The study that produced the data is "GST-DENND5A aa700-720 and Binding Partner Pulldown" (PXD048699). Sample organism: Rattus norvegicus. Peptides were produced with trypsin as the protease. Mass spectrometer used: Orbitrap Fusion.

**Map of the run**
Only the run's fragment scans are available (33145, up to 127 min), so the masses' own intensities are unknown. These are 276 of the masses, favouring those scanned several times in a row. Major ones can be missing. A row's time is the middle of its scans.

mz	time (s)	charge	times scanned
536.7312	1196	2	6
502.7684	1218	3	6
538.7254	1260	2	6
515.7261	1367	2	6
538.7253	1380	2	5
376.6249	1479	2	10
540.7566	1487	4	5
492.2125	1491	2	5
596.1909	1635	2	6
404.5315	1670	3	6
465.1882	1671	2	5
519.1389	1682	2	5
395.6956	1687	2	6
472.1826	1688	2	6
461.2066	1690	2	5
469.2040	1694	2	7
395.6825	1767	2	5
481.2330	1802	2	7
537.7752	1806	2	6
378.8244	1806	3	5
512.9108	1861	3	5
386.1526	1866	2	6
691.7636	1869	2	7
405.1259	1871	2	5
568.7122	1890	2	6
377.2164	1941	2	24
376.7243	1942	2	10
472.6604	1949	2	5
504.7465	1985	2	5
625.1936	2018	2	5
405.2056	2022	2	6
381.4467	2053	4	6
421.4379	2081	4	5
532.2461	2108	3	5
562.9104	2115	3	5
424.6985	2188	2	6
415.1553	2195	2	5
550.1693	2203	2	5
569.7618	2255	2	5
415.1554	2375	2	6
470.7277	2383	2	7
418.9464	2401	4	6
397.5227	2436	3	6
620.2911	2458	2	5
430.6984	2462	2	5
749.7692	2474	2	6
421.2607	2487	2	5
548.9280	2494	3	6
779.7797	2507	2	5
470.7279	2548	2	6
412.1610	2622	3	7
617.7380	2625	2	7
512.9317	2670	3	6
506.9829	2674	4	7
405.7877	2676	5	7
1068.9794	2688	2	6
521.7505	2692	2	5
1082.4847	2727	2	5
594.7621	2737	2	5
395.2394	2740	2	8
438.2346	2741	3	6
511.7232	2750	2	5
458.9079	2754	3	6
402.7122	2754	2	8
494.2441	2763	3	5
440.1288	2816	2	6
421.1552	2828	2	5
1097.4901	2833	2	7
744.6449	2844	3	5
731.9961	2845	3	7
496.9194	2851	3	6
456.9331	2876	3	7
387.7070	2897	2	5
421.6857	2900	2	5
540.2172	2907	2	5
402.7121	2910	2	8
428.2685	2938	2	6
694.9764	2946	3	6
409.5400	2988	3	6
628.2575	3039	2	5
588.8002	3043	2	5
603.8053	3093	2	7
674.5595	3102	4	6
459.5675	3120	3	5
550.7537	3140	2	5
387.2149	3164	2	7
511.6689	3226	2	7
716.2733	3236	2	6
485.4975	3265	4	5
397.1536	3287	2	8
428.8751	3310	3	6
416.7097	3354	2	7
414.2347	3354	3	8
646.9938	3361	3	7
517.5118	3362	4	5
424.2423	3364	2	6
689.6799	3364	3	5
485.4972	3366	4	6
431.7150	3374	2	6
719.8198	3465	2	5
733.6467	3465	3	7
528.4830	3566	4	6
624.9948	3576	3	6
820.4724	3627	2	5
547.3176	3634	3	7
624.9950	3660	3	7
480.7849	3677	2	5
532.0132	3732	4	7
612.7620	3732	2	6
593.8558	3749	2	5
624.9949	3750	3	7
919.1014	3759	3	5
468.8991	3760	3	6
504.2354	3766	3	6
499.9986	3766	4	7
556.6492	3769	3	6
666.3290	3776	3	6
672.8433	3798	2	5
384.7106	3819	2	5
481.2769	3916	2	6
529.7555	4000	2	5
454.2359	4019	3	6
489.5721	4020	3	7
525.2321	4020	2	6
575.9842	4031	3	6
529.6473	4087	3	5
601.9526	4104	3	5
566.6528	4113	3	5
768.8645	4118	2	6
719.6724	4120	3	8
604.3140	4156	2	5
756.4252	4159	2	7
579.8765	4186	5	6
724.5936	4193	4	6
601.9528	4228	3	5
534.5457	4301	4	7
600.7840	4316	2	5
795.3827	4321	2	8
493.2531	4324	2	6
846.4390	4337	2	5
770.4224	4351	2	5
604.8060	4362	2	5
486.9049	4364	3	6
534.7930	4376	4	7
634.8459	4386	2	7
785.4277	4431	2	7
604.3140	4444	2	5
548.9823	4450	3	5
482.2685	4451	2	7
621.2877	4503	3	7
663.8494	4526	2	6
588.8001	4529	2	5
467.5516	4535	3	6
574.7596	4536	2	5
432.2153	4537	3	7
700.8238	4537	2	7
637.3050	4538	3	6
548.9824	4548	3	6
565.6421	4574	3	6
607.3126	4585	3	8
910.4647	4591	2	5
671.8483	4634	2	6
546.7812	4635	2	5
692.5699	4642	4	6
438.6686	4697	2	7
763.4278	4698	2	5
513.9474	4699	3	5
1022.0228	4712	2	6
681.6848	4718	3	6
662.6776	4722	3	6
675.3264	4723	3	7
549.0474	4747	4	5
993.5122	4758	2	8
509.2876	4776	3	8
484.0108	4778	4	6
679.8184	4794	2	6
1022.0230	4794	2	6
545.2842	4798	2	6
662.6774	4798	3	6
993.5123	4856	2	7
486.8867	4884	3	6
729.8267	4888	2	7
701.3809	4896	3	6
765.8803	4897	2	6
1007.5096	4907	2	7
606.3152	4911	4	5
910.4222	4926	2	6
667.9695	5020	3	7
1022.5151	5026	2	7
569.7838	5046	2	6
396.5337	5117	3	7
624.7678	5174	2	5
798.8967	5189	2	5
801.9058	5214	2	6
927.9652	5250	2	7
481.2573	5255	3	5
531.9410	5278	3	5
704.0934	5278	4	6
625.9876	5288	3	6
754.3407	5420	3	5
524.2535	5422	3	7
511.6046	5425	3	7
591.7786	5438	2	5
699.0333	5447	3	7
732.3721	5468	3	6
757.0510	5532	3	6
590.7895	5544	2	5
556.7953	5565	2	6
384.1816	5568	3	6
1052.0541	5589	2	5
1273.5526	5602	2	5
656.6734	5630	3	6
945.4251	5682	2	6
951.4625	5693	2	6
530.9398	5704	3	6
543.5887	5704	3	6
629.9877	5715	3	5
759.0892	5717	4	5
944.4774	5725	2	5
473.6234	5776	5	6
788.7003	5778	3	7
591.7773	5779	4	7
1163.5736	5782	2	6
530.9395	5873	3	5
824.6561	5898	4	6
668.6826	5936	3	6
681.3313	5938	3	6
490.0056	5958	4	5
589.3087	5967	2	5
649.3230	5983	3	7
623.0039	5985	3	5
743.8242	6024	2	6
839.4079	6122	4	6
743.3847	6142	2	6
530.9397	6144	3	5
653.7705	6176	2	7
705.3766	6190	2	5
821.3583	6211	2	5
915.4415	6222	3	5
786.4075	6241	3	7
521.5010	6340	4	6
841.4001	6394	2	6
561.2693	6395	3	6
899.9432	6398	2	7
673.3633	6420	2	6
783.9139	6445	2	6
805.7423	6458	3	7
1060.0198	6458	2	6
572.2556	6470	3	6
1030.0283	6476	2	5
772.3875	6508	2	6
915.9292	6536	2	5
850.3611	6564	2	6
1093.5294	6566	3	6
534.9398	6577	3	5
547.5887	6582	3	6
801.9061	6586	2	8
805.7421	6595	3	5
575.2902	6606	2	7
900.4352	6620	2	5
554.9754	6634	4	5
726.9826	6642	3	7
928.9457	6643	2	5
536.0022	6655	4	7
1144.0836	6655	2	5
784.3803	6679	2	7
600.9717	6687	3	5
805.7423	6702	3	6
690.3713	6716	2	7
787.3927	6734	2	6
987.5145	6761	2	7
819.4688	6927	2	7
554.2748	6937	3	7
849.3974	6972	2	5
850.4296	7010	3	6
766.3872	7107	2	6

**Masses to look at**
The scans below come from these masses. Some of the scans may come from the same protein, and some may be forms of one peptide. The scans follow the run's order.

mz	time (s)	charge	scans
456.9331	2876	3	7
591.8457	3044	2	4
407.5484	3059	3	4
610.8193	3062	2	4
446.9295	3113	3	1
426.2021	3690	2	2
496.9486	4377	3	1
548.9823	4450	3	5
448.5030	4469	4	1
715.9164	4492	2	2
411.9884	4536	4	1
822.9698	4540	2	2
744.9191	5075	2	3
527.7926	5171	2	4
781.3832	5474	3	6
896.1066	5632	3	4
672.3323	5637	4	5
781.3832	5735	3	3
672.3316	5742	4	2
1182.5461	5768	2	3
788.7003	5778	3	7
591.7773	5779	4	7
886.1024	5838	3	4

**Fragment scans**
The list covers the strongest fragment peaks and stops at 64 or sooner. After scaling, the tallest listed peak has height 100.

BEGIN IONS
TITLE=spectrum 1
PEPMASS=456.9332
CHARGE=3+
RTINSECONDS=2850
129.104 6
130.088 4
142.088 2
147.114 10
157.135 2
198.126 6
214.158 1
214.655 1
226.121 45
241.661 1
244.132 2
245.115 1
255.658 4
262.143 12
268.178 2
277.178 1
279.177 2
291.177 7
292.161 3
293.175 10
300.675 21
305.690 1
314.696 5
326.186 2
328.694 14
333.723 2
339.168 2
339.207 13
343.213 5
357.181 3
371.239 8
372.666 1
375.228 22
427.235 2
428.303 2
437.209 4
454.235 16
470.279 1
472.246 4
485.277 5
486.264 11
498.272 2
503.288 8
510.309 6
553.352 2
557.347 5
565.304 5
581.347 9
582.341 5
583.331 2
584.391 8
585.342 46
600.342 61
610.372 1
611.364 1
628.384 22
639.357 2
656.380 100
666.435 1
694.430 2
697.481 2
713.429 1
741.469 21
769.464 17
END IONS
Assignments:
- y1-H2O, 129.104
- y1-NH3, 130.088
- y1, 147.114
- int. PQ-CO, 198.126
- int. PQ, 226.121
- y2-H2O, 244.132
- y2-NH3, 245.115
- y2, 262.143
- y5-NH3++, 292.161
- b4++, 293.175
- y5++, 300.675
- b2-NH3, 326.186
- b5++, 328.694
- int. IPQ, 339.207
- b2, 343.213
- int. QID, 357.181
- y3, 375.228
- a3, 428.303
- int. PQID, 454.235
- int. RIEA, 470.279
- y4-H2O, 485.277
- y4-NH3, 486.264
- y4, 503.288
- a4, 557.347
- b4, 585.342
- y5, 600.342
- a5, 628.384
- b5-NH3, 639.357
- b5, 656.380
- y6, 713.429
- a6, 741.469
- b6, 769.464
Sequences that fit:
- K[Carboxymethyl]RIEAIPQIDK, probability 0.70
From: Glutathione S-transferase class-mu 26 kDa isozyme (P08515, Schistosoma japonicum), if the peptide is right

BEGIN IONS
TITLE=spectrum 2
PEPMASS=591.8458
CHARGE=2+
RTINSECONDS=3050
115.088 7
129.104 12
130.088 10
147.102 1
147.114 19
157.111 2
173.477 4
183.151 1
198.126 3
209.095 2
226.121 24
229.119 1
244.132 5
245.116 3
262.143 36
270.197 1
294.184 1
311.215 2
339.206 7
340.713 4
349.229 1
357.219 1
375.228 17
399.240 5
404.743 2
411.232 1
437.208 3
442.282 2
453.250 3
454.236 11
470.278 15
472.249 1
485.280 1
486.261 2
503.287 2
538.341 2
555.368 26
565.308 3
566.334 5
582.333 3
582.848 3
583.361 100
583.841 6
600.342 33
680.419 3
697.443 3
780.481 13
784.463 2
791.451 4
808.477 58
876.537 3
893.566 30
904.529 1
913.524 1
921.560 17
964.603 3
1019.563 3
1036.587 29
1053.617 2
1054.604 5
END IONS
Assignments:
- y1-H2O, 129.104
- y1-NH3, 130.088
- y1, 147.114
- int. PQ-CO, 198.126
- int. PQ, 226.121
- int. ID, 229.119
- y2-H2O, 244.132
- y2-NH3, 245.116
- y2, 262.143
- b2, 270.197
- int. IPQ, 339.206
- b6++, 340.713
- y6++, 357.219
- y3, 375.228
- b3, 399.240
- b7++, 404.743
- a4, 442.282
- b4-NH3, 453.250
- int. PQID, 454.236
- b4, 470.278
- y4-H2O, 485.280
- y4-NH3, 486.261
- y4, 503.287
- a5, 555.368
- b5-NH3, 566.334
- y5-H2O, 582.333
- parent-H2O++, 582.848
- b5, 583.361
- y5, 600.342
- b6, 680.419
- a7, 780.481
- y7, 784.463
- b7-NH3, 791.451
- b7, 808.477
- a8, 893.566
- b8-NH3, 904.529
- b8, 921.560
- b9-NH3, 1019.563
- b9, 1036.587
Sequences that fit:
- RIEAIPQIDK, probability 0.99
From: Glutathione S-transferase class-mu 26 kDa isozyme (P08515, Schistosoma japonicum)

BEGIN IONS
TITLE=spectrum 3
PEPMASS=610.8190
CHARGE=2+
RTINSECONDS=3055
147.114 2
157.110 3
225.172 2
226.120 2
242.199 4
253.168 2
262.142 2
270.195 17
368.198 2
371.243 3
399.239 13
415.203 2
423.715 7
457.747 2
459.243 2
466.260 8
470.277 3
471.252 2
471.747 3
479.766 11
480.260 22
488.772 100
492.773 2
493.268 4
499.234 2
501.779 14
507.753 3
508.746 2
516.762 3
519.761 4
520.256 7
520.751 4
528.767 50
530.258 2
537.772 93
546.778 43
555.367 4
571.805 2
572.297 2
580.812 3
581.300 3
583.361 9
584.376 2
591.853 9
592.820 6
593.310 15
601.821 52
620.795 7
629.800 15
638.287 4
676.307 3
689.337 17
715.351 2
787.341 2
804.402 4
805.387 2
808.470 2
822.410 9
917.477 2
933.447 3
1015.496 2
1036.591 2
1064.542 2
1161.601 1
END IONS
Assignments: -
Sequences that fit: no peptide assigned

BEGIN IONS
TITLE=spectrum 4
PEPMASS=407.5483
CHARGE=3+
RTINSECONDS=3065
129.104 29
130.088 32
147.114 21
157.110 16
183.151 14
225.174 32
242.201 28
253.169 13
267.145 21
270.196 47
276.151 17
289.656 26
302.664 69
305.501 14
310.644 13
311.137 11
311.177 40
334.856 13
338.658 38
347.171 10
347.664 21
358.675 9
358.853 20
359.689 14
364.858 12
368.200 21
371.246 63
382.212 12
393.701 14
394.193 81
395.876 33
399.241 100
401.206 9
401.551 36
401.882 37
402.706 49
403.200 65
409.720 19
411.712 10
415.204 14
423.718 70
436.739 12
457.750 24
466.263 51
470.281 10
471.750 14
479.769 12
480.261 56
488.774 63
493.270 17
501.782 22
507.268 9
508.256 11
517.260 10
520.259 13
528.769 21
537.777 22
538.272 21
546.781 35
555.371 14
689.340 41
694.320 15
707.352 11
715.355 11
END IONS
Assignments: -
Sequences that fit: none found

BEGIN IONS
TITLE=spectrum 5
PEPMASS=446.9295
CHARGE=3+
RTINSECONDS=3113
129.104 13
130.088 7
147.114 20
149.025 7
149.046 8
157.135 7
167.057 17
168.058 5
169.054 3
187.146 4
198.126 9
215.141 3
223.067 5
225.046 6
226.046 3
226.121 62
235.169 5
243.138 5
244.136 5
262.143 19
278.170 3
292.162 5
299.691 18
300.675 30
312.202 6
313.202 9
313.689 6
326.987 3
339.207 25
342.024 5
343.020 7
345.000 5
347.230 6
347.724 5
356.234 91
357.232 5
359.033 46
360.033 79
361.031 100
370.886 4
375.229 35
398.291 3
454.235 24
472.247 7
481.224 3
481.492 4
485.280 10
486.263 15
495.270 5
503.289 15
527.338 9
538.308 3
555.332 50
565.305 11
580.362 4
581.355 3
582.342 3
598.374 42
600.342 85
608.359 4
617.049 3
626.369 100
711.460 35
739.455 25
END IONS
Compared with scan 2, this peptide measures about 156.09 Da heavier. Recurring here: that scan's y1, y2, y3, y4 and y5. Moved by the same mass: scan 2's b3 to 555.332 (b4 here), b4 to 626.369 (b5 here), b5 to 739.455 (b6 here).
Assignments:
- a1, 129.104
- y1-NH3, 130.088
- y1, 147.114
- y2, 262.143
- b4++, 278.170
- y5-NH3++, 292.162
- y5++, 300.675
- b2, 313.202
- b5++, 313.689
- int. IPQ, 339.207
- y3, 375.229
- a3, 398.291
- int. PQID, 454.235
- y4-H2O, 485.280
- y4-NH3, 486.263
- y4, 503.289
- a4, 527.338
- b4-NH3, 538.308
- b4, 555.332
- a5, 598.374
- y5, 600.342
- b5-H2O, 608.359
- b5, 626.369
- a6, 711.460
- b6, 739.455
Sequences that fit:
- K[Formyl]RIEAIPQIDK, probability 0.85
From: Glutathione S-transferase class-mu 26 kDa isozyme (P08515, Schistosoma japonicum)

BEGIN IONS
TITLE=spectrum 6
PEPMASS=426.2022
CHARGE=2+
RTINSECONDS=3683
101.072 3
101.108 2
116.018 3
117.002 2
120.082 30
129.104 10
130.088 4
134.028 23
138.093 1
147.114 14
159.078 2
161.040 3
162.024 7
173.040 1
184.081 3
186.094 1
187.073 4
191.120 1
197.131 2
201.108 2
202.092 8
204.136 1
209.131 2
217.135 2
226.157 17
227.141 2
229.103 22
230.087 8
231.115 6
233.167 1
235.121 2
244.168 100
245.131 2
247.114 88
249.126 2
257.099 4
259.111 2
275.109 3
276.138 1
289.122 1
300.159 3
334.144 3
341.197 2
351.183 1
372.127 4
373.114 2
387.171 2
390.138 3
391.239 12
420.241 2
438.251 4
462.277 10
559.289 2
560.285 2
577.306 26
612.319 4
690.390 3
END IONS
Assignments:
- K immonium, 101.108
- F immonium, 120.082
- y1-H2O, 129.104
- y1-NH3, 130.088
- a1, 134.028
- y1, 147.114
- int. DA-CO, 159.078
- int. DA, 187.073
- int. FP-CO, 217.135
- y2-H2O, 226.157
- y2-NH3, 227.141
- y2, 244.168
- int. FP, 245.131
- a2, 247.114
- b2-H2O, 257.099
- b2, 275.109
- int. LDA, 300.159
- int. DAF, 334.144
- b3-H2O, 372.127
- b3, 390.138
- y3, 391.239
- y4, 462.277
- y5-H2O, 559.289
- y5, 577.306
- y6, 690.390
Sequences that fit:
- C[Carboxymethyl]LDAFPK, probability 0.99
From: Glutathione S-transferase class-mu 26 kDa isozyme (P08515, Schistosoma japonicum)

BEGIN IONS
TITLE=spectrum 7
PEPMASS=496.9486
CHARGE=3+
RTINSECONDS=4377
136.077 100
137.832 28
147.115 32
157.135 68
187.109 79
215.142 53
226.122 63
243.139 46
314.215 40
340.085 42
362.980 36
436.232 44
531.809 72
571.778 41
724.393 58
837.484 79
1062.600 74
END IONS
Assignments:
- Y immonium, 136.077
- y1, 147.115
- a2, 215.142
- int. PQ, 226.122
- b2, 243.139
- y8++, 531.809
- y5, 724.393
- y6, 837.484
- y8, 1062.600
Sequences that fit:
- IEAIPQIDK[Carboxymethyl]YLK, probability 0.35
From: Glutathione S-transferase class-mu 26 kDa isozyme (P08515, Schistosoma japonicum), if the peptide is right

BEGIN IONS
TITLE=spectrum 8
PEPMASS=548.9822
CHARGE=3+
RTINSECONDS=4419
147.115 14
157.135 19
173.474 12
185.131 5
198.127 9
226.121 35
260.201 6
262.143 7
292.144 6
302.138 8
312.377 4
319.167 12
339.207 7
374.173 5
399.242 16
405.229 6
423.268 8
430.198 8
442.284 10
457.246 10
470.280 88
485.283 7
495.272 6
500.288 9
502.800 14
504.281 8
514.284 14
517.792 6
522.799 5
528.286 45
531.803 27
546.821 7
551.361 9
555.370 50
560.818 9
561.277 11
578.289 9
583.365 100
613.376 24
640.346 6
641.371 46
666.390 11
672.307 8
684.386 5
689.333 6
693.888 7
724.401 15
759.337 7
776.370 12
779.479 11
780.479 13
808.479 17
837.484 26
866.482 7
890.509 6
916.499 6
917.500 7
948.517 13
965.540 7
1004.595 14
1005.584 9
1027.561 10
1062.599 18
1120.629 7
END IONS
Relative to scan 2, the neutral mass is about 462.25 Da heavier. Shared peaks include that scan's b3, b4, b5, b7 and y1. Shifted by that mass: that scan's y2 to 724.401 (y5 here), y3 to 837.484 (y6 here), y4 to 965.540 (y7 here), y5 to 1062.599 (y8 here).
Assignments:
- y1, 147.115
- y2, 260.201
- int. IPQ, 339.207
- b3, 399.242
- y3, 423.268
- a4, 442.284
- b4, 470.280
- y8-H2O++, 522.799
- y8++, 531.803
- a5, 555.370
- int. IDK[Carboxymethyl]Y, 578.289
- b5, 583.365
- b11-H2O++, 684.386
- y5, 724.401
- a7, 780.479
- b7, 808.479
- y6, 837.484
- y7-NH3, 948.517
- y7, 965.540
- y8, 1062.599
Sequences that fit:
- RIEAIPQIDK[Carboxymethyl]YLK, probability 0.50
From: Glutathione S-transferase class-mu 26 kDa isozyme (P08515, Schistosoma japonicum), if the peptide is right

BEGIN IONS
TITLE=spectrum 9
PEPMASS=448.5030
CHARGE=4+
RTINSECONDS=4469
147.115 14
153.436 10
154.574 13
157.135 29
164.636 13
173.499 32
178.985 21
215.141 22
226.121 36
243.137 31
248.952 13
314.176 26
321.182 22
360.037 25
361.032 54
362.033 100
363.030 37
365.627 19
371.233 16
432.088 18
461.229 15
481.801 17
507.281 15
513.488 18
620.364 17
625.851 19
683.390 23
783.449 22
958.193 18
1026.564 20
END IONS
Assignments:
- y1, 147.115
- a2, 215.141
- b2, 243.137
- b3, 314.176
- y3, 321.182
- y4, 507.281
- y5, 620.364
- y10-NH3++, 625.851
- y6, 783.449
- y8, 1026.564
Sequences that fit:
- IEAIPQIDKYLK[Carboxymethyl]SSK, probability 0.75
From: Glutathione S-transferase class-mu 26 kDa isozyme (P08515, Schistosoma japonicum), if the peptide is right

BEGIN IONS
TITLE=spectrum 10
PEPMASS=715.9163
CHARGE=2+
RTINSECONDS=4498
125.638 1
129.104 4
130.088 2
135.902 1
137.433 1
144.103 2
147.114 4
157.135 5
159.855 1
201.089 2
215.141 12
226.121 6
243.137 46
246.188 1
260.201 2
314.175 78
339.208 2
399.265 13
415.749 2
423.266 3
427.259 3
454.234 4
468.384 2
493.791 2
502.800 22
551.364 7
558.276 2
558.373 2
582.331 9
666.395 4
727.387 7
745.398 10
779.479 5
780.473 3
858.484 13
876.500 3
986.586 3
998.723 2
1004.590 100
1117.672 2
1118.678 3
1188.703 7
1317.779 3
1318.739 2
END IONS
Assignments:
- y1-H2O, 129.104
- y1-NH3, 130.088
- y1, 147.114
- int. EA, 201.089
- a2, 215.141
- int. PQ, 226.121
- b2, 243.137
- y2, 260.201
- b3, 314.175
- int. IPQ, 339.208
- a4, 399.265
- y3, 423.266
- b4, 427.259
- int. PQID, 454.234
- y8-H2O++, 493.791
- y8++, 502.800
- y4, 551.364
- int. PQIDK, 582.331
- y5, 666.395
- int. PQIDKY, 745.398
- y6, 779.479
- y8-H2O, 986.586
- y8, 1004.590
- y9, 1117.672
- y9 13C, 1118.678
- y10, 1188.703
- y11, 1317.779
Sequences that fit:
- IEAIPQIDKYLK, probability 0.99
From: Glutathione S-transferase class-mu 26 kDa isozyme (P08515, Schistosoma japonicum)

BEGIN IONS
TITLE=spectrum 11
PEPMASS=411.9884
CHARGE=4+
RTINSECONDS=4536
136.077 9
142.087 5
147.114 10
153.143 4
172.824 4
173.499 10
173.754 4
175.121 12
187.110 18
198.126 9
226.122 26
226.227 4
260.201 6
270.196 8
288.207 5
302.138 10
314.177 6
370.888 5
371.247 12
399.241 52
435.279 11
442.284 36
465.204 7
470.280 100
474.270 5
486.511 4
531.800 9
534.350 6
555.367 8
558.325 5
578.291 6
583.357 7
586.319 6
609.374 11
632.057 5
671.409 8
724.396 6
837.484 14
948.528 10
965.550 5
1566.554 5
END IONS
Compared with scan 2, the neutral mass is about 462.25 Da heavier. The peaks in common include scan 2's b2, b3, b4, b5 and y1. Shifted by that mass: that scan's y2 to 724.396 (y5 here), y3 to 837.484 (y6 here), y4 to 965.550 (y7 here).
Assignments:
- Y immonium, 136.077
- y1, 147.114
- int. PQ-CO, 198.126
- int. PQ, 226.122
- y2, 260.201
- b2, 270.196
- int. DK[Carboxymethyl], 302.138
- int. IEA, 314.177
- a3, 371.247
- b3, 399.241
- a4, 442.284
- int. DK[Carboxymethyl]Y, 465.204
- b4, 470.280
- y7-H2O++, 474.270
- y8++, 531.800
- a5, 555.367
- int. IDK[Carboxymethyl]Y, 578.291
- b5, 583.357
- y4, 609.374
- y5, 724.396
- y6, 837.484
- y7-NH3, 948.528
- y7, 965.550
Sequences that fit:
- RIEAIPQIDK[Carboxymethyl]YLK, probability 0.70
From: Glutathione S-transferase class-mu 26 kDa isozyme (P08515, Schistosoma japonicum), if the peptide is right

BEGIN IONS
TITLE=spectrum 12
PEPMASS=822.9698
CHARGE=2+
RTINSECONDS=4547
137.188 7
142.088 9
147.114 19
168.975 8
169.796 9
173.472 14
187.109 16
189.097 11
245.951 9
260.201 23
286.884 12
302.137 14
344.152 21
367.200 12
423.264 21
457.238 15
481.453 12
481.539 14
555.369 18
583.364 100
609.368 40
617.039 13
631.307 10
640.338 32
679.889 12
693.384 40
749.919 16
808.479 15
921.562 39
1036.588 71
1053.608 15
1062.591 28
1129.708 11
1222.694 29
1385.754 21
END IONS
Relative to scan 10, this peptide measures about 214.11 Da heavier. Shared peaks include that scan's y1, y2 and y3.
Assignments:
- y1, 147.114
- y2, 260.201
- int. DK[Carboxymethyl], 302.137
- y3, 423.264
- a5, 555.369
- b5, 583.364
- y4, 609.368
- int. PQIDK[Carboxymethyl], 640.338
- b11++, 693.384
- b12++, 749.919
- b7, 808.479
- b8, 921.562
- b9, 1036.588
- y8, 1062.591
- b10, 1222.694
- b11, 1385.754
Sequences that fit:
- RIEAIPQIDK[Carboxymethyl]YLK, probability 0.75
From: Glutathione S-transferase class-mu 26 kDa isozyme (P08515, Schistosoma japonicum), if the peptide is right

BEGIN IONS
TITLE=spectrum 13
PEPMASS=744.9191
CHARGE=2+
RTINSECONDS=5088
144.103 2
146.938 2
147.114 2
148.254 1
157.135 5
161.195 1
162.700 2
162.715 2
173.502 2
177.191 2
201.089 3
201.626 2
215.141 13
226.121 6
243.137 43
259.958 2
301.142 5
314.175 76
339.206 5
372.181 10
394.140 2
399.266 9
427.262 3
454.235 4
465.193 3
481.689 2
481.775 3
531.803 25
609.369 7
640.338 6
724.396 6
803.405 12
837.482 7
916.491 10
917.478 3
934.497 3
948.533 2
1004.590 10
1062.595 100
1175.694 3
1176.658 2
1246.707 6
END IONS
Relative to scan 10, the neutral mass is about 58.01 Da heavier. The peaks in common include that scan's b2, b3, b4 and y1. Moved by the same mass, divided by the ion's charge: that scan's y4 to 609.369, y5 to 724.396, y6 to 837.482, y8 to 1062.595, y8++ to 531.803.
Assignments:
- y1, 147.114
- int. EA, 201.089
- a2, 215.141
- int. PQ, 226.121
- b2, 243.137
- b3, 314.175
- int. IPQ, 339.206
- a4, 399.266
- b4, 427.262
- int. PQID, 454.235
- y8++, 531.803
- y4, 609.369
- int. PQIDK[Carboxymethyl], 640.338
- y5, 724.396
- int. PQIDK[Carboxymethyl]Y, 803.405
- y6, 837.482
- y8, 1062.595
- y10, 1246.707
Sequences that fit:
- IEAIPQIDK[Carboxymethyl]YLK, probability 0.70
From: Glutathione S-transferase class-mu 26 kDa isozyme (P08515, Schistosoma japonicum), if the peptide is right

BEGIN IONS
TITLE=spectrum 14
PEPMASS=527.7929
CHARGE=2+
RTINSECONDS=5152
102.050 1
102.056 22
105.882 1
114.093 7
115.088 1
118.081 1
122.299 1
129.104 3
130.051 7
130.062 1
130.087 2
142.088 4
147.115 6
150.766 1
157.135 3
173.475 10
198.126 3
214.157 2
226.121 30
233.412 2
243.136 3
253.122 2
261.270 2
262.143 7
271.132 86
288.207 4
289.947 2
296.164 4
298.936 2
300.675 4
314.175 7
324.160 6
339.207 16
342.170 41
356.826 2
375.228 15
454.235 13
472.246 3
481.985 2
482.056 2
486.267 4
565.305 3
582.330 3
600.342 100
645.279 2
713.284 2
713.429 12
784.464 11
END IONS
Relative to scan 5, this peptide measures about 284.20 Da lighter. Recurring here: that scan's y1, y2, y3, y5 and y5++. Moved by the same mass: scan 5's b4 to 271.132 (b2 here), b5 to 342.170 (b3 here).
Assignments:
- E immonium, 102.056
- a1, 114.093
- y1-H2O, 129.104
- y1-NH3, 130.087
- b1, 142.088
- y1, 147.115
- int. PQ-CO, 198.126
- int. PQ, 226.121
- a2, 243.136
- b2-H2O, 253.122
- y2, 262.143
- b2, 271.132
- y5++, 300.675
- a3, 314.175
- b3-H2O, 324.160
- int. IPQ, 339.207
- b3, 342.170
- y3, 375.228
- int. PQID, 454.235
- y4-NH3, 486.267
- y5-H2O, 582.330
- y5, 600.342
- y6, 713.429
- y7, 784.464
Sequences that fit:
- [Formyl]-IEAIPQIDK, probability 0.85
From: Glutathione S-transferase class-mu 26 kDa isozyme (P08515, Schistosoma japonicum)

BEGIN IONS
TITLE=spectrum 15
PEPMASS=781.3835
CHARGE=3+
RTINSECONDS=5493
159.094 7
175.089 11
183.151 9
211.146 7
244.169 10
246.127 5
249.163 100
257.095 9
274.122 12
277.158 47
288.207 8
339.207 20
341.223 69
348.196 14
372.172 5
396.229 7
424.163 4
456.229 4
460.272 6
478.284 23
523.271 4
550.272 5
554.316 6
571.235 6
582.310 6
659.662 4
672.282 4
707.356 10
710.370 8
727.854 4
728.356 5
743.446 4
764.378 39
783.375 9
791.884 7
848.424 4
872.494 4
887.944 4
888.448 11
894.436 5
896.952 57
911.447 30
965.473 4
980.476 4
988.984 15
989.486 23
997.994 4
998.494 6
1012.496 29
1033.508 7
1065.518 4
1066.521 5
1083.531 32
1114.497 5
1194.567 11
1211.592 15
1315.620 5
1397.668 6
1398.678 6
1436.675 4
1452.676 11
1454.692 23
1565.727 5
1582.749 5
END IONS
Assignments:
- W immonium, 159.094
- int. PL-CO, 183.151
- int. PL, 211.146
- y2, 244.169
- int. AW[Oxidation]-CO, 246.127
- a2, 249.163
- int. AW[Oxidation], 274.122
- b2, 277.158
- int. PLQ, 339.207
- y3, 341.223
- b3, 348.196
- int. QGW, 372.172
- int. PLQG, 396.229
- y9++, 456.229
- y4-H2O, 460.272
- y4, 478.284
- b4, 550.272
- int. PLQGW, 582.310
- y7, 707.356
- int. PLQGWQ, 710.370
- y14++, 727.854
- y14++ 13C, 728.356
- y8, 764.378
- y15-NH3++, 783.375
- y15++, 791.884
- y16++, 848.424
- y17-H2O++, 887.944
- y17-NH3++, 888.448
- y17++, 896.952
- y9, 911.447
- y18-H2O++, 988.984
- y18-NH3++, 989.486
- y18++, 997.994
- y18++ 13C, 998.494
- y10, 1012.496
- y19++, 1033.508
- y11-H2O, 1065.518
- y11-H2O 13C, 1066.521
- y11, 1083.531
- y12-NH3, 1194.567
- y12, 1211.592
- y13, 1397.668
- y13 13C, 1398.678
- y14-H2O, 1436.675
- y14, 1454.692
- y15-NH3, 1565.727
- y15, 1582.749
Sequences that fit:
- YIAW[Oxidation]PLQGWQATFGGGDHPPK, probability 0.75
From: Glutathione S-transferase class-mu 26 kDa isozyme (P08515, Schistosoma japonicum), if the peptide is right

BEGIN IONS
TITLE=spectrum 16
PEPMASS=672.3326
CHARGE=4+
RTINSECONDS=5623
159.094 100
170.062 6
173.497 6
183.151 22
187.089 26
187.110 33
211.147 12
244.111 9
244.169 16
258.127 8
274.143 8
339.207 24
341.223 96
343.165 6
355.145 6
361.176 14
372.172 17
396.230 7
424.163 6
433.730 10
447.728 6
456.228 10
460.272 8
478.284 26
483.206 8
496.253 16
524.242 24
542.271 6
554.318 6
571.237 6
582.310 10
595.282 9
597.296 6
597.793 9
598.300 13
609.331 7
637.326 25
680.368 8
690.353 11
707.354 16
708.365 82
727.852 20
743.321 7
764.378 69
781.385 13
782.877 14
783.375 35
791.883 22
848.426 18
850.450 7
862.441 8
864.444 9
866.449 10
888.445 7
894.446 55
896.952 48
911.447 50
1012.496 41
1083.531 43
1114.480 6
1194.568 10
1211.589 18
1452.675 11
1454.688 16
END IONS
Assignments:
- W immonium, 159.094
- int. PL-CO, 183.151
- int. PL, 211.147
- int. GW, 244.111
- y2, 244.169
- int. AW, 258.127
- int. SK[Carboxymethyl], 274.143
- int. PLQ, 339.207
- y3, 341.223
- b3-H2O, 343.165
- b3, 361.176
- int. QGW, 372.172
- int. PLQG, 396.230
- b7++, 447.728
- y9++, 456.228
- y4-H2O, 460.272
- y4, 478.284
- b8++, 496.253
- b4, 524.242
- y11++, 542.271
- int. PLQGW, 582.310
- y12-H2O++, 597.296
- y12-NH3++, 597.793
- y17+++, 598.300
- a5, 609.331
- b5, 637.326
- a6, 680.368
- b6-H2O, 690.353
- y7, 707.354
- b6, 708.365
- y14++, 727.852
- y8, 764.378
- y15-H2O++, 782.877
- y15-NH3++, 783.375
- y15++, 791.883
- y16++, 848.426
- a7, 866.449
- b15++, 888.445
- b7, 894.446
- y17++, 896.952
- y9, 911.447
- y10, 1012.496
- y11, 1083.531
- y12-NH3, 1194.568
- y12, 1211.589
- y14, 1454.688
Sequences that fit:
- SSK[Carboxymethyl]YIAWPLQGWQATFGGGDHPPK, probability 0.70
From: Glutathione S-transferase class-mu 26 kDa isozyme (P08515, Schistosoma japonicum), if the peptide is right

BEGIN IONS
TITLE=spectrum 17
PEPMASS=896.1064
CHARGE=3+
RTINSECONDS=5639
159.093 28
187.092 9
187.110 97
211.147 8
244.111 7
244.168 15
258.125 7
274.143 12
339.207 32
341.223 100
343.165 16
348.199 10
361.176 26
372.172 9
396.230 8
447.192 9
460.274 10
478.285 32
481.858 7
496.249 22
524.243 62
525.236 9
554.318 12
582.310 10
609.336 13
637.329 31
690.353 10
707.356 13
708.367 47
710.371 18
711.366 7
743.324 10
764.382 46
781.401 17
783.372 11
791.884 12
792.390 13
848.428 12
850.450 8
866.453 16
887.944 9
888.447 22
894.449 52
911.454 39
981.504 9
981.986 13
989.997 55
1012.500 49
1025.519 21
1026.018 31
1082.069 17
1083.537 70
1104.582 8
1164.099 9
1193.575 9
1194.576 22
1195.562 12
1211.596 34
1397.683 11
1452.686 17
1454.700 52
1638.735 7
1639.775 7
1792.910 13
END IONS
Assignments:
- W immonium, 159.093
- int. PL, 211.147
- int. GW, 244.111
- y2, 244.168
- int. SK[Carboxymethyl], 274.143
- int. PLQ, 339.207
- y3, 341.223
- b3-H2O, 343.165
- int. YIA, 348.199
- b3, 361.176
- int. QGW, 372.172
- int. PLQG, 396.230
- y4-H2O, 460.274
- y4, 478.285
- b8++, 496.249
- b4, 524.243
- int. PLQGW, 582.310
- a5, 609.336
- b5, 637.329
- b6-H2O, 690.353
- y7, 707.356
- b6, 708.367
- int. PLQGWQ, 710.371
- y8, 764.382
- y15-NH3++, 783.372
- y15++, 791.884
- y15++ 13C, 792.390
- y16++, 848.428
- a7, 866.453
- y17-H2O++, 887.944
- b15++, 888.447
- b7, 894.449
- y9, 911.454
- b17-H2O++, 981.504
- b17-NH3++, 981.986
- y18++, 989.997
- y10, 1012.500
- y19++, 1025.519
- y19++ 13C, 1026.018
- y20++, 1082.069
- y11, 1083.537
- b9, 1104.582
- y12-H2O, 1193.575
- y12-NH3, 1194.576
- y12, 1211.596
- y13, 1397.683
- y14, 1454.700
- y17, 1792.910
Sequences that fit:
- SSK[Carboxymethyl]YIAWPLQGWQATFGGGDHPPK, probability 0.70
From: Glutathione S-transferase class-mu 26 kDa isozyme (P08515, Schistosoma japonicum), if the peptide is right

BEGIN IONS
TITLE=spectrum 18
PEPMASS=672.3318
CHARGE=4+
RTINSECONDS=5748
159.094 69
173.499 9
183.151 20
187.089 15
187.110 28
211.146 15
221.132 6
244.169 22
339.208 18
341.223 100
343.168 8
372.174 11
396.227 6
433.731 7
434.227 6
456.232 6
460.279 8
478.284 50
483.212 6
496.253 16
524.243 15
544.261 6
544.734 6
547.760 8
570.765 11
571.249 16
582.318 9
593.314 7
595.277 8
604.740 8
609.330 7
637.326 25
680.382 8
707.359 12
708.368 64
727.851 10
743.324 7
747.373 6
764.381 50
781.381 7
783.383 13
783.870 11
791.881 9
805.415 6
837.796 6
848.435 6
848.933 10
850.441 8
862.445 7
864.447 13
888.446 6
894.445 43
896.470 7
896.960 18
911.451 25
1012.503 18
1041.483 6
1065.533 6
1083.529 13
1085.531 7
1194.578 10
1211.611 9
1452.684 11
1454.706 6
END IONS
Assignments:
- W immonium, 159.094
- int. PL-CO, 183.151
- int. PL, 211.146
- y2, 244.169
- int. PLQ, 339.208
- y3, 341.223
- b3-H2O, 343.168
- int. QGW, 372.174
- int. PLQG, 396.227
- y9++, 456.232
- y4, 478.284
- b8++, 496.253
- b4, 524.243
- y5, 593.314
- a5, 609.330
- b5, 637.326
- y7, 707.359
- b6, 708.368
- y14++, 727.851
- y8, 764.381
- y15++, 791.881
- y16++, 848.435
- y16++ 13C, 848.933
- b15++, 888.446
- b7, 894.445
- y17++, 896.960
- y9, 911.451
- y10, 1012.503
- y11-H2O, 1065.533
- y11, 1083.529
- y12-NH3, 1194.578
- y12, 1211.611
- y14, 1454.706
Sequences that fit:
- SSK[Carboxymethyl]YIAWPLQGWQATFGGGDHPPK, probability 0.70
From: Glutathione S-transferase class-mu 26 kDa isozyme (P08515, Schistosoma japonicum), if the peptide is right

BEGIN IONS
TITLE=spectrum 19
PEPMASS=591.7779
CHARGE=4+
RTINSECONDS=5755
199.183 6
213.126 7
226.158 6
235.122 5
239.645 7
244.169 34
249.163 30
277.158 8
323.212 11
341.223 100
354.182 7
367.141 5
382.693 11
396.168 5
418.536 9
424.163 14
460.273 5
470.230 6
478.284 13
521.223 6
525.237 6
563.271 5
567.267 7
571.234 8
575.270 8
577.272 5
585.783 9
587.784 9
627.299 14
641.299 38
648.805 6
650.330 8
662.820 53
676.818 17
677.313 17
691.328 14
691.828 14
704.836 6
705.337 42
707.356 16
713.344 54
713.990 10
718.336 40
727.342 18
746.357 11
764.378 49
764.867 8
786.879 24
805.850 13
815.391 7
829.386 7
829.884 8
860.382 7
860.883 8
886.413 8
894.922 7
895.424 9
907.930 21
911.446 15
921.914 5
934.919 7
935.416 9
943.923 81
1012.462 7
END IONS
Assignments: -
Sequences that fit: unassigned

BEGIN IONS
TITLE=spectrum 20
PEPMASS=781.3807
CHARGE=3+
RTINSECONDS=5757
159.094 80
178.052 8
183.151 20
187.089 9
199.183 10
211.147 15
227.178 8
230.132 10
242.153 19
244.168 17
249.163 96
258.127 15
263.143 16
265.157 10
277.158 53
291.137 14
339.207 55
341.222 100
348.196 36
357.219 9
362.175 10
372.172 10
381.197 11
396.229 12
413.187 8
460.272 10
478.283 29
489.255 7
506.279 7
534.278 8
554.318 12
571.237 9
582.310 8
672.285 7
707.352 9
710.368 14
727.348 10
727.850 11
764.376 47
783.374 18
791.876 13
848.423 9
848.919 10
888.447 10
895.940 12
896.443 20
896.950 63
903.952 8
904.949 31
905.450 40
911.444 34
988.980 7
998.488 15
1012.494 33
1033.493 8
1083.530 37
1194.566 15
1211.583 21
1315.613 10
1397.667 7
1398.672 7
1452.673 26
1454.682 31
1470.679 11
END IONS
Assignments:
- W immonium, 159.094
- int. AW-CO, 230.132
- int. LQ, 242.153
- y2, 244.168
- a2, 249.163
- int. AW, 258.127
- b2, 277.158
- y3, 341.222
- b3, 348.196
- int. QGW, 372.172
- y4-H2O, 460.272
- y4, 478.283
- a4, 506.279
- b4, 534.278
- y7, 707.352
- y14++, 727.850
- y8, 764.376
- y15-NH3++, 783.374
- y15++, 791.876
- y16++, 848.423
- y16++ 13C, 848.919
- y17-H2O++, 895.940
- y17-NH3++, 896.443
- y17++, 904.949
- y17++ 13C, 905.450
- y9, 911.444
- y18-H2O++, 988.980
- y10, 1012.494
- y19++, 1033.493
- y11, 1083.530
- y12-NH3, 1194.566
- y12, 1211.583
- y13, 1397.667
- y13 13C, 1398.672
- y14, 1454.682
Sequences that fit:
- YIAWP[Oxidation]LQGWQATFGGGDHPPK, probability 0.45
- YIAW[Oxidation]PLQGWQATFGGGDHPPK, probability 0.30
From: Glutathione S-transferase class-mu 26 kDa isozyme (P08515, Schistosoma japonicum), if the peptide is right

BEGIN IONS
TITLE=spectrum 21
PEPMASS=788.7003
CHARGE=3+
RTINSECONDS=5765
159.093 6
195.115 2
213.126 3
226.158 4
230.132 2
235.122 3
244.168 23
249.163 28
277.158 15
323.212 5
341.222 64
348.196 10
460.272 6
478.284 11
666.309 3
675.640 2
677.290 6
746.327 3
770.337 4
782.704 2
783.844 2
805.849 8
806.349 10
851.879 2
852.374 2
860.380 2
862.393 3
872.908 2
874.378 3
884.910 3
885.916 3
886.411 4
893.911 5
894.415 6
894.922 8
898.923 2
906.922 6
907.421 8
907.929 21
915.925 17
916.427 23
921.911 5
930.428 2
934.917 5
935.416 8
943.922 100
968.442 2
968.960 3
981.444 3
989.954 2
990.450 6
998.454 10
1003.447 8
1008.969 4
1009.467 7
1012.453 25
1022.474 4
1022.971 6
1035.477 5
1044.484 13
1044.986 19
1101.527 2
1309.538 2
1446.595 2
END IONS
Assignments:
- W immonium, 159.093
- int. PP, 195.115
- y2-H2O, 226.158
- int. HP, 235.122
- y2, 244.168
- a2, 249.163
- b2, 277.158
- y3-H2O, 323.212
- y3, 341.222
- b3, 348.196
- y4-H2O, 460.272
- y4, 478.284
- parent-H2O+++, 782.704
- y17-H2O++, 906.922
- y17-NH3++, 907.421
- y17++, 915.925
- y17++ 13C, 916.427
- b18-H2O++, 1003.447
- y18++, 1008.969
- y18++ 13C, 1009.467
- b18++, 1012.453
- y19-H2O++, 1035.477
- y19++, 1044.484
- y19++ 13C, 1044.986
Sequences that fit:
- YIAWPLQGWQATFGGGDHPPK with a calcium ion in place of two protons (+37.947 Da) (unlocalised), probability 0.40
From: Glutathione S-transferase class-mu 26 kDa isozyme (P08515, Schistosoma japonicum), if the peptide is right

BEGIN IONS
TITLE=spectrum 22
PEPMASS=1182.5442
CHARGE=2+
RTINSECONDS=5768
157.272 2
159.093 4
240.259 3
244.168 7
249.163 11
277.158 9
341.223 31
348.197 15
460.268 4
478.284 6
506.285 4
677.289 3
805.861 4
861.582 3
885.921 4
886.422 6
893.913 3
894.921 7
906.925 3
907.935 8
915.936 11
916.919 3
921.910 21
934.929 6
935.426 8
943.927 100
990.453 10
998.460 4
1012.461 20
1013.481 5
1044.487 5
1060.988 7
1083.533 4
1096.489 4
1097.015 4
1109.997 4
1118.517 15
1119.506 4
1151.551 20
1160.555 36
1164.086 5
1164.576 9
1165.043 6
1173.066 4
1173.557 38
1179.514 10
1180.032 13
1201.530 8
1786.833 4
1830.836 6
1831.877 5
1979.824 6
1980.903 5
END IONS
Assignments:
- W immonium, 159.093
- y2, 244.168
- a2, 249.163
- b2, 277.158
- y3, 341.223
- b3, 348.197
- y4, 478.284
- y17-H2O++, 906.925
- y17++, 915.936
- b18++, 1012.461
- y19++, 1044.487
- b19++, 1060.988
- parent-H2O++, 1173.557
- y17, 1830.836
Sequences that fit:
- YIAWPLQGWQATFGGGDHPPK with a calcium ion in place of two protons (+37.947 Da) (unlocalised), probability 0.40
From: Glutathione S-transferase class-mu 26 kDa isozyme (P08515, Schistosoma japonicum), if the peptide is right

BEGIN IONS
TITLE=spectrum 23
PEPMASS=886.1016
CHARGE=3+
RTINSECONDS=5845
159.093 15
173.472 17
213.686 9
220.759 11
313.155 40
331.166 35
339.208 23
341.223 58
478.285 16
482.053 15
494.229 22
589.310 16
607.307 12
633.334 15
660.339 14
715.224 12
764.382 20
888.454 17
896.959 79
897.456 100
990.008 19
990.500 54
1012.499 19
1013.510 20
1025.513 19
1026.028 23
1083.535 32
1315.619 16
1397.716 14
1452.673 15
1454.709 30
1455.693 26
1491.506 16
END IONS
Assignments:
- W immonium, 159.093
- b3-H2O, 313.155
- b3, 331.166
- int. PLQ, 339.208
- y3, 341.223
- y4, 478.285
- b4, 494.229
- b5-H2O, 589.310
- b6-H2O, 660.339
- y8, 764.382
- y17-NH3++, 888.454
- y17++, 896.959
- y17++ 13C, 897.456
- y18++, 990.008
- y10, 1012.499
- y10 13C, 1013.510
- y19++, 1025.513
- y11, 1083.535
- y14, 1454.709
Sequences that fit:
- SSK[Formyl]YIAWPLQGWQATFGGGDHPPK, probability 0.25
- [Formyl]-SSKYIAWPLQGWQATFGGGDHPPK, probability 0.10
From: Glutathione S-transferase class-mu 26 kDa isozyme (P08515, Schistosoma japonicum), if the peptide is right

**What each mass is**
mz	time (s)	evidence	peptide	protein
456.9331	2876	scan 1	K[Carboxymethyl]RIEAIPQIDK (uncertain)	Glutathione S-transferase class-mu 26 kDa isozyme (P08515), if the peptide is right
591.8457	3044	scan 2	RIEAIPQIDK	Glutathione S-transferase class-mu 26 kDa isozyme (P08515)
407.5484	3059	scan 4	no label	-
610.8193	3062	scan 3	no label	-
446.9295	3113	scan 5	K[Formyl]RIEAIPQIDK	Glutathione S-transferase class-mu 26 kDa isozyme (P08515)
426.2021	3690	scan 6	C[Carboxymethyl]LDAFPK	Glutathione S-transferase class-mu 26 kDa isozyme (P08515)
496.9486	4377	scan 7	IEAIPQIDK[Carboxymethyl]YLK (only a guess)	Glutathione S-transferase class-mu 26 kDa isozyme (P08515), if the peptide is right
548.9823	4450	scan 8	RIEAIPQIDK[Carboxymethyl]YLK (uncertain)	Glutathione S-transferase class-mu 26 kDa isozyme (P08515), if the peptide is right
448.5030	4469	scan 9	IEAIPQIDKYLK[Carboxymethyl]SSK (uncertain)	Glutathione S-transferase class-mu 26 kDa isozyme (P08515), if the peptide is right
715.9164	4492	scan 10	IEAIPQIDKYLK	Glutathione S-transferase class-mu 26 kDa isozyme (P08515)
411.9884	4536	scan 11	RIEAIPQIDK[Carboxymethyl]YLK (uncertain)	Glutathione S-transferase class-mu 26 kDa isozyme (P08515), if the peptide is right
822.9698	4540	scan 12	RIEAIPQIDK[Carboxymethyl]YLK (uncertain)	Glutathione S-transferase class-mu 26 kDa isozyme (P08515), if the peptide is right
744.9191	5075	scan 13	IEAIPQIDK[Carboxymethyl]YLK (uncertain)	Glutathione S-transferase class-mu 26 kDa isozyme (P08515), if the peptide is right
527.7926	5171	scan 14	[Formyl]-IEAIPQIDK	Glutathione S-transferase class-mu 26 kDa isozyme (P08515)
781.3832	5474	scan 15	YIAW[Oxidation]PLQGWQATFGGGDHPPK (uncertain)	Glutathione S-transferase class-mu 26 kDa isozyme (P08515), if the peptide is right
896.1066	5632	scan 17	SSK[Carboxymethyl]YIAWPLQGWQATFGGGDHPPK (uncertain)	Glutathione S-transferase class-mu 26 kDa isozyme (P08515), if the peptide is right
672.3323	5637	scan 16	SSK[Carboxymethyl]YIAWPLQGWQATFGGGDHPPK (uncertain)	Glutathione S-transferase class-mu 26 kDa isozyme (P08515), if the peptide is right
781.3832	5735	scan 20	YIAWP[Oxidation]LQGWQATFGGGDHPPK (only a guess)	Glutathione S-transferase class-mu 26 kDa isozyme (P08515), if the peptide is right
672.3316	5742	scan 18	SSK[Carboxymethyl]YIAWPLQGWQATFGGGDHPPK (uncertain)	Glutathione S-transferase class-mu 26 kDa isozyme (P08515), if the peptide is right
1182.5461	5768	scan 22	YIAWPLQGWQATFGGGDHPPK and a calcium ion in place of two protons (+37.947 Da), position not fixed by the fragments (only a guess)	Glutathione S-transferase class-mu 26 kDa isozyme (P08515), if the peptide is right
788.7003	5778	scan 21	YIAWPLQGWQATFGGGDHPPK and a calcium ion in place of two protons (+37.947 Da), position not fixed by the fragments (only a guess)	Glutathione S-transferase class-mu 26 kDa isozyme (P08515), if the peptide is right
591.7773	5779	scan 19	no label	-
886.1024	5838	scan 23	SSK[Formyl]YIAWPLQGWQATFGGGDHPPK (only a guess)	Glutathione S-transferase class-mu 26 kDa isozyme (P08515), if the peptide is right

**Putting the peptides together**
- Scans 2, 5, 6, 10 and 14: 5 peptides of Glutathione S-transferase class-mu 26 kDa isozyme (P08515, Schistosoma japonicum). These scans cover residues 169-175 and 181-194 of its 218 residues. Scans 1, 7, 8, 9, 11, 12, 13, 15, 16, 17, 18, 20, 21, 22 and 23 may belong here too.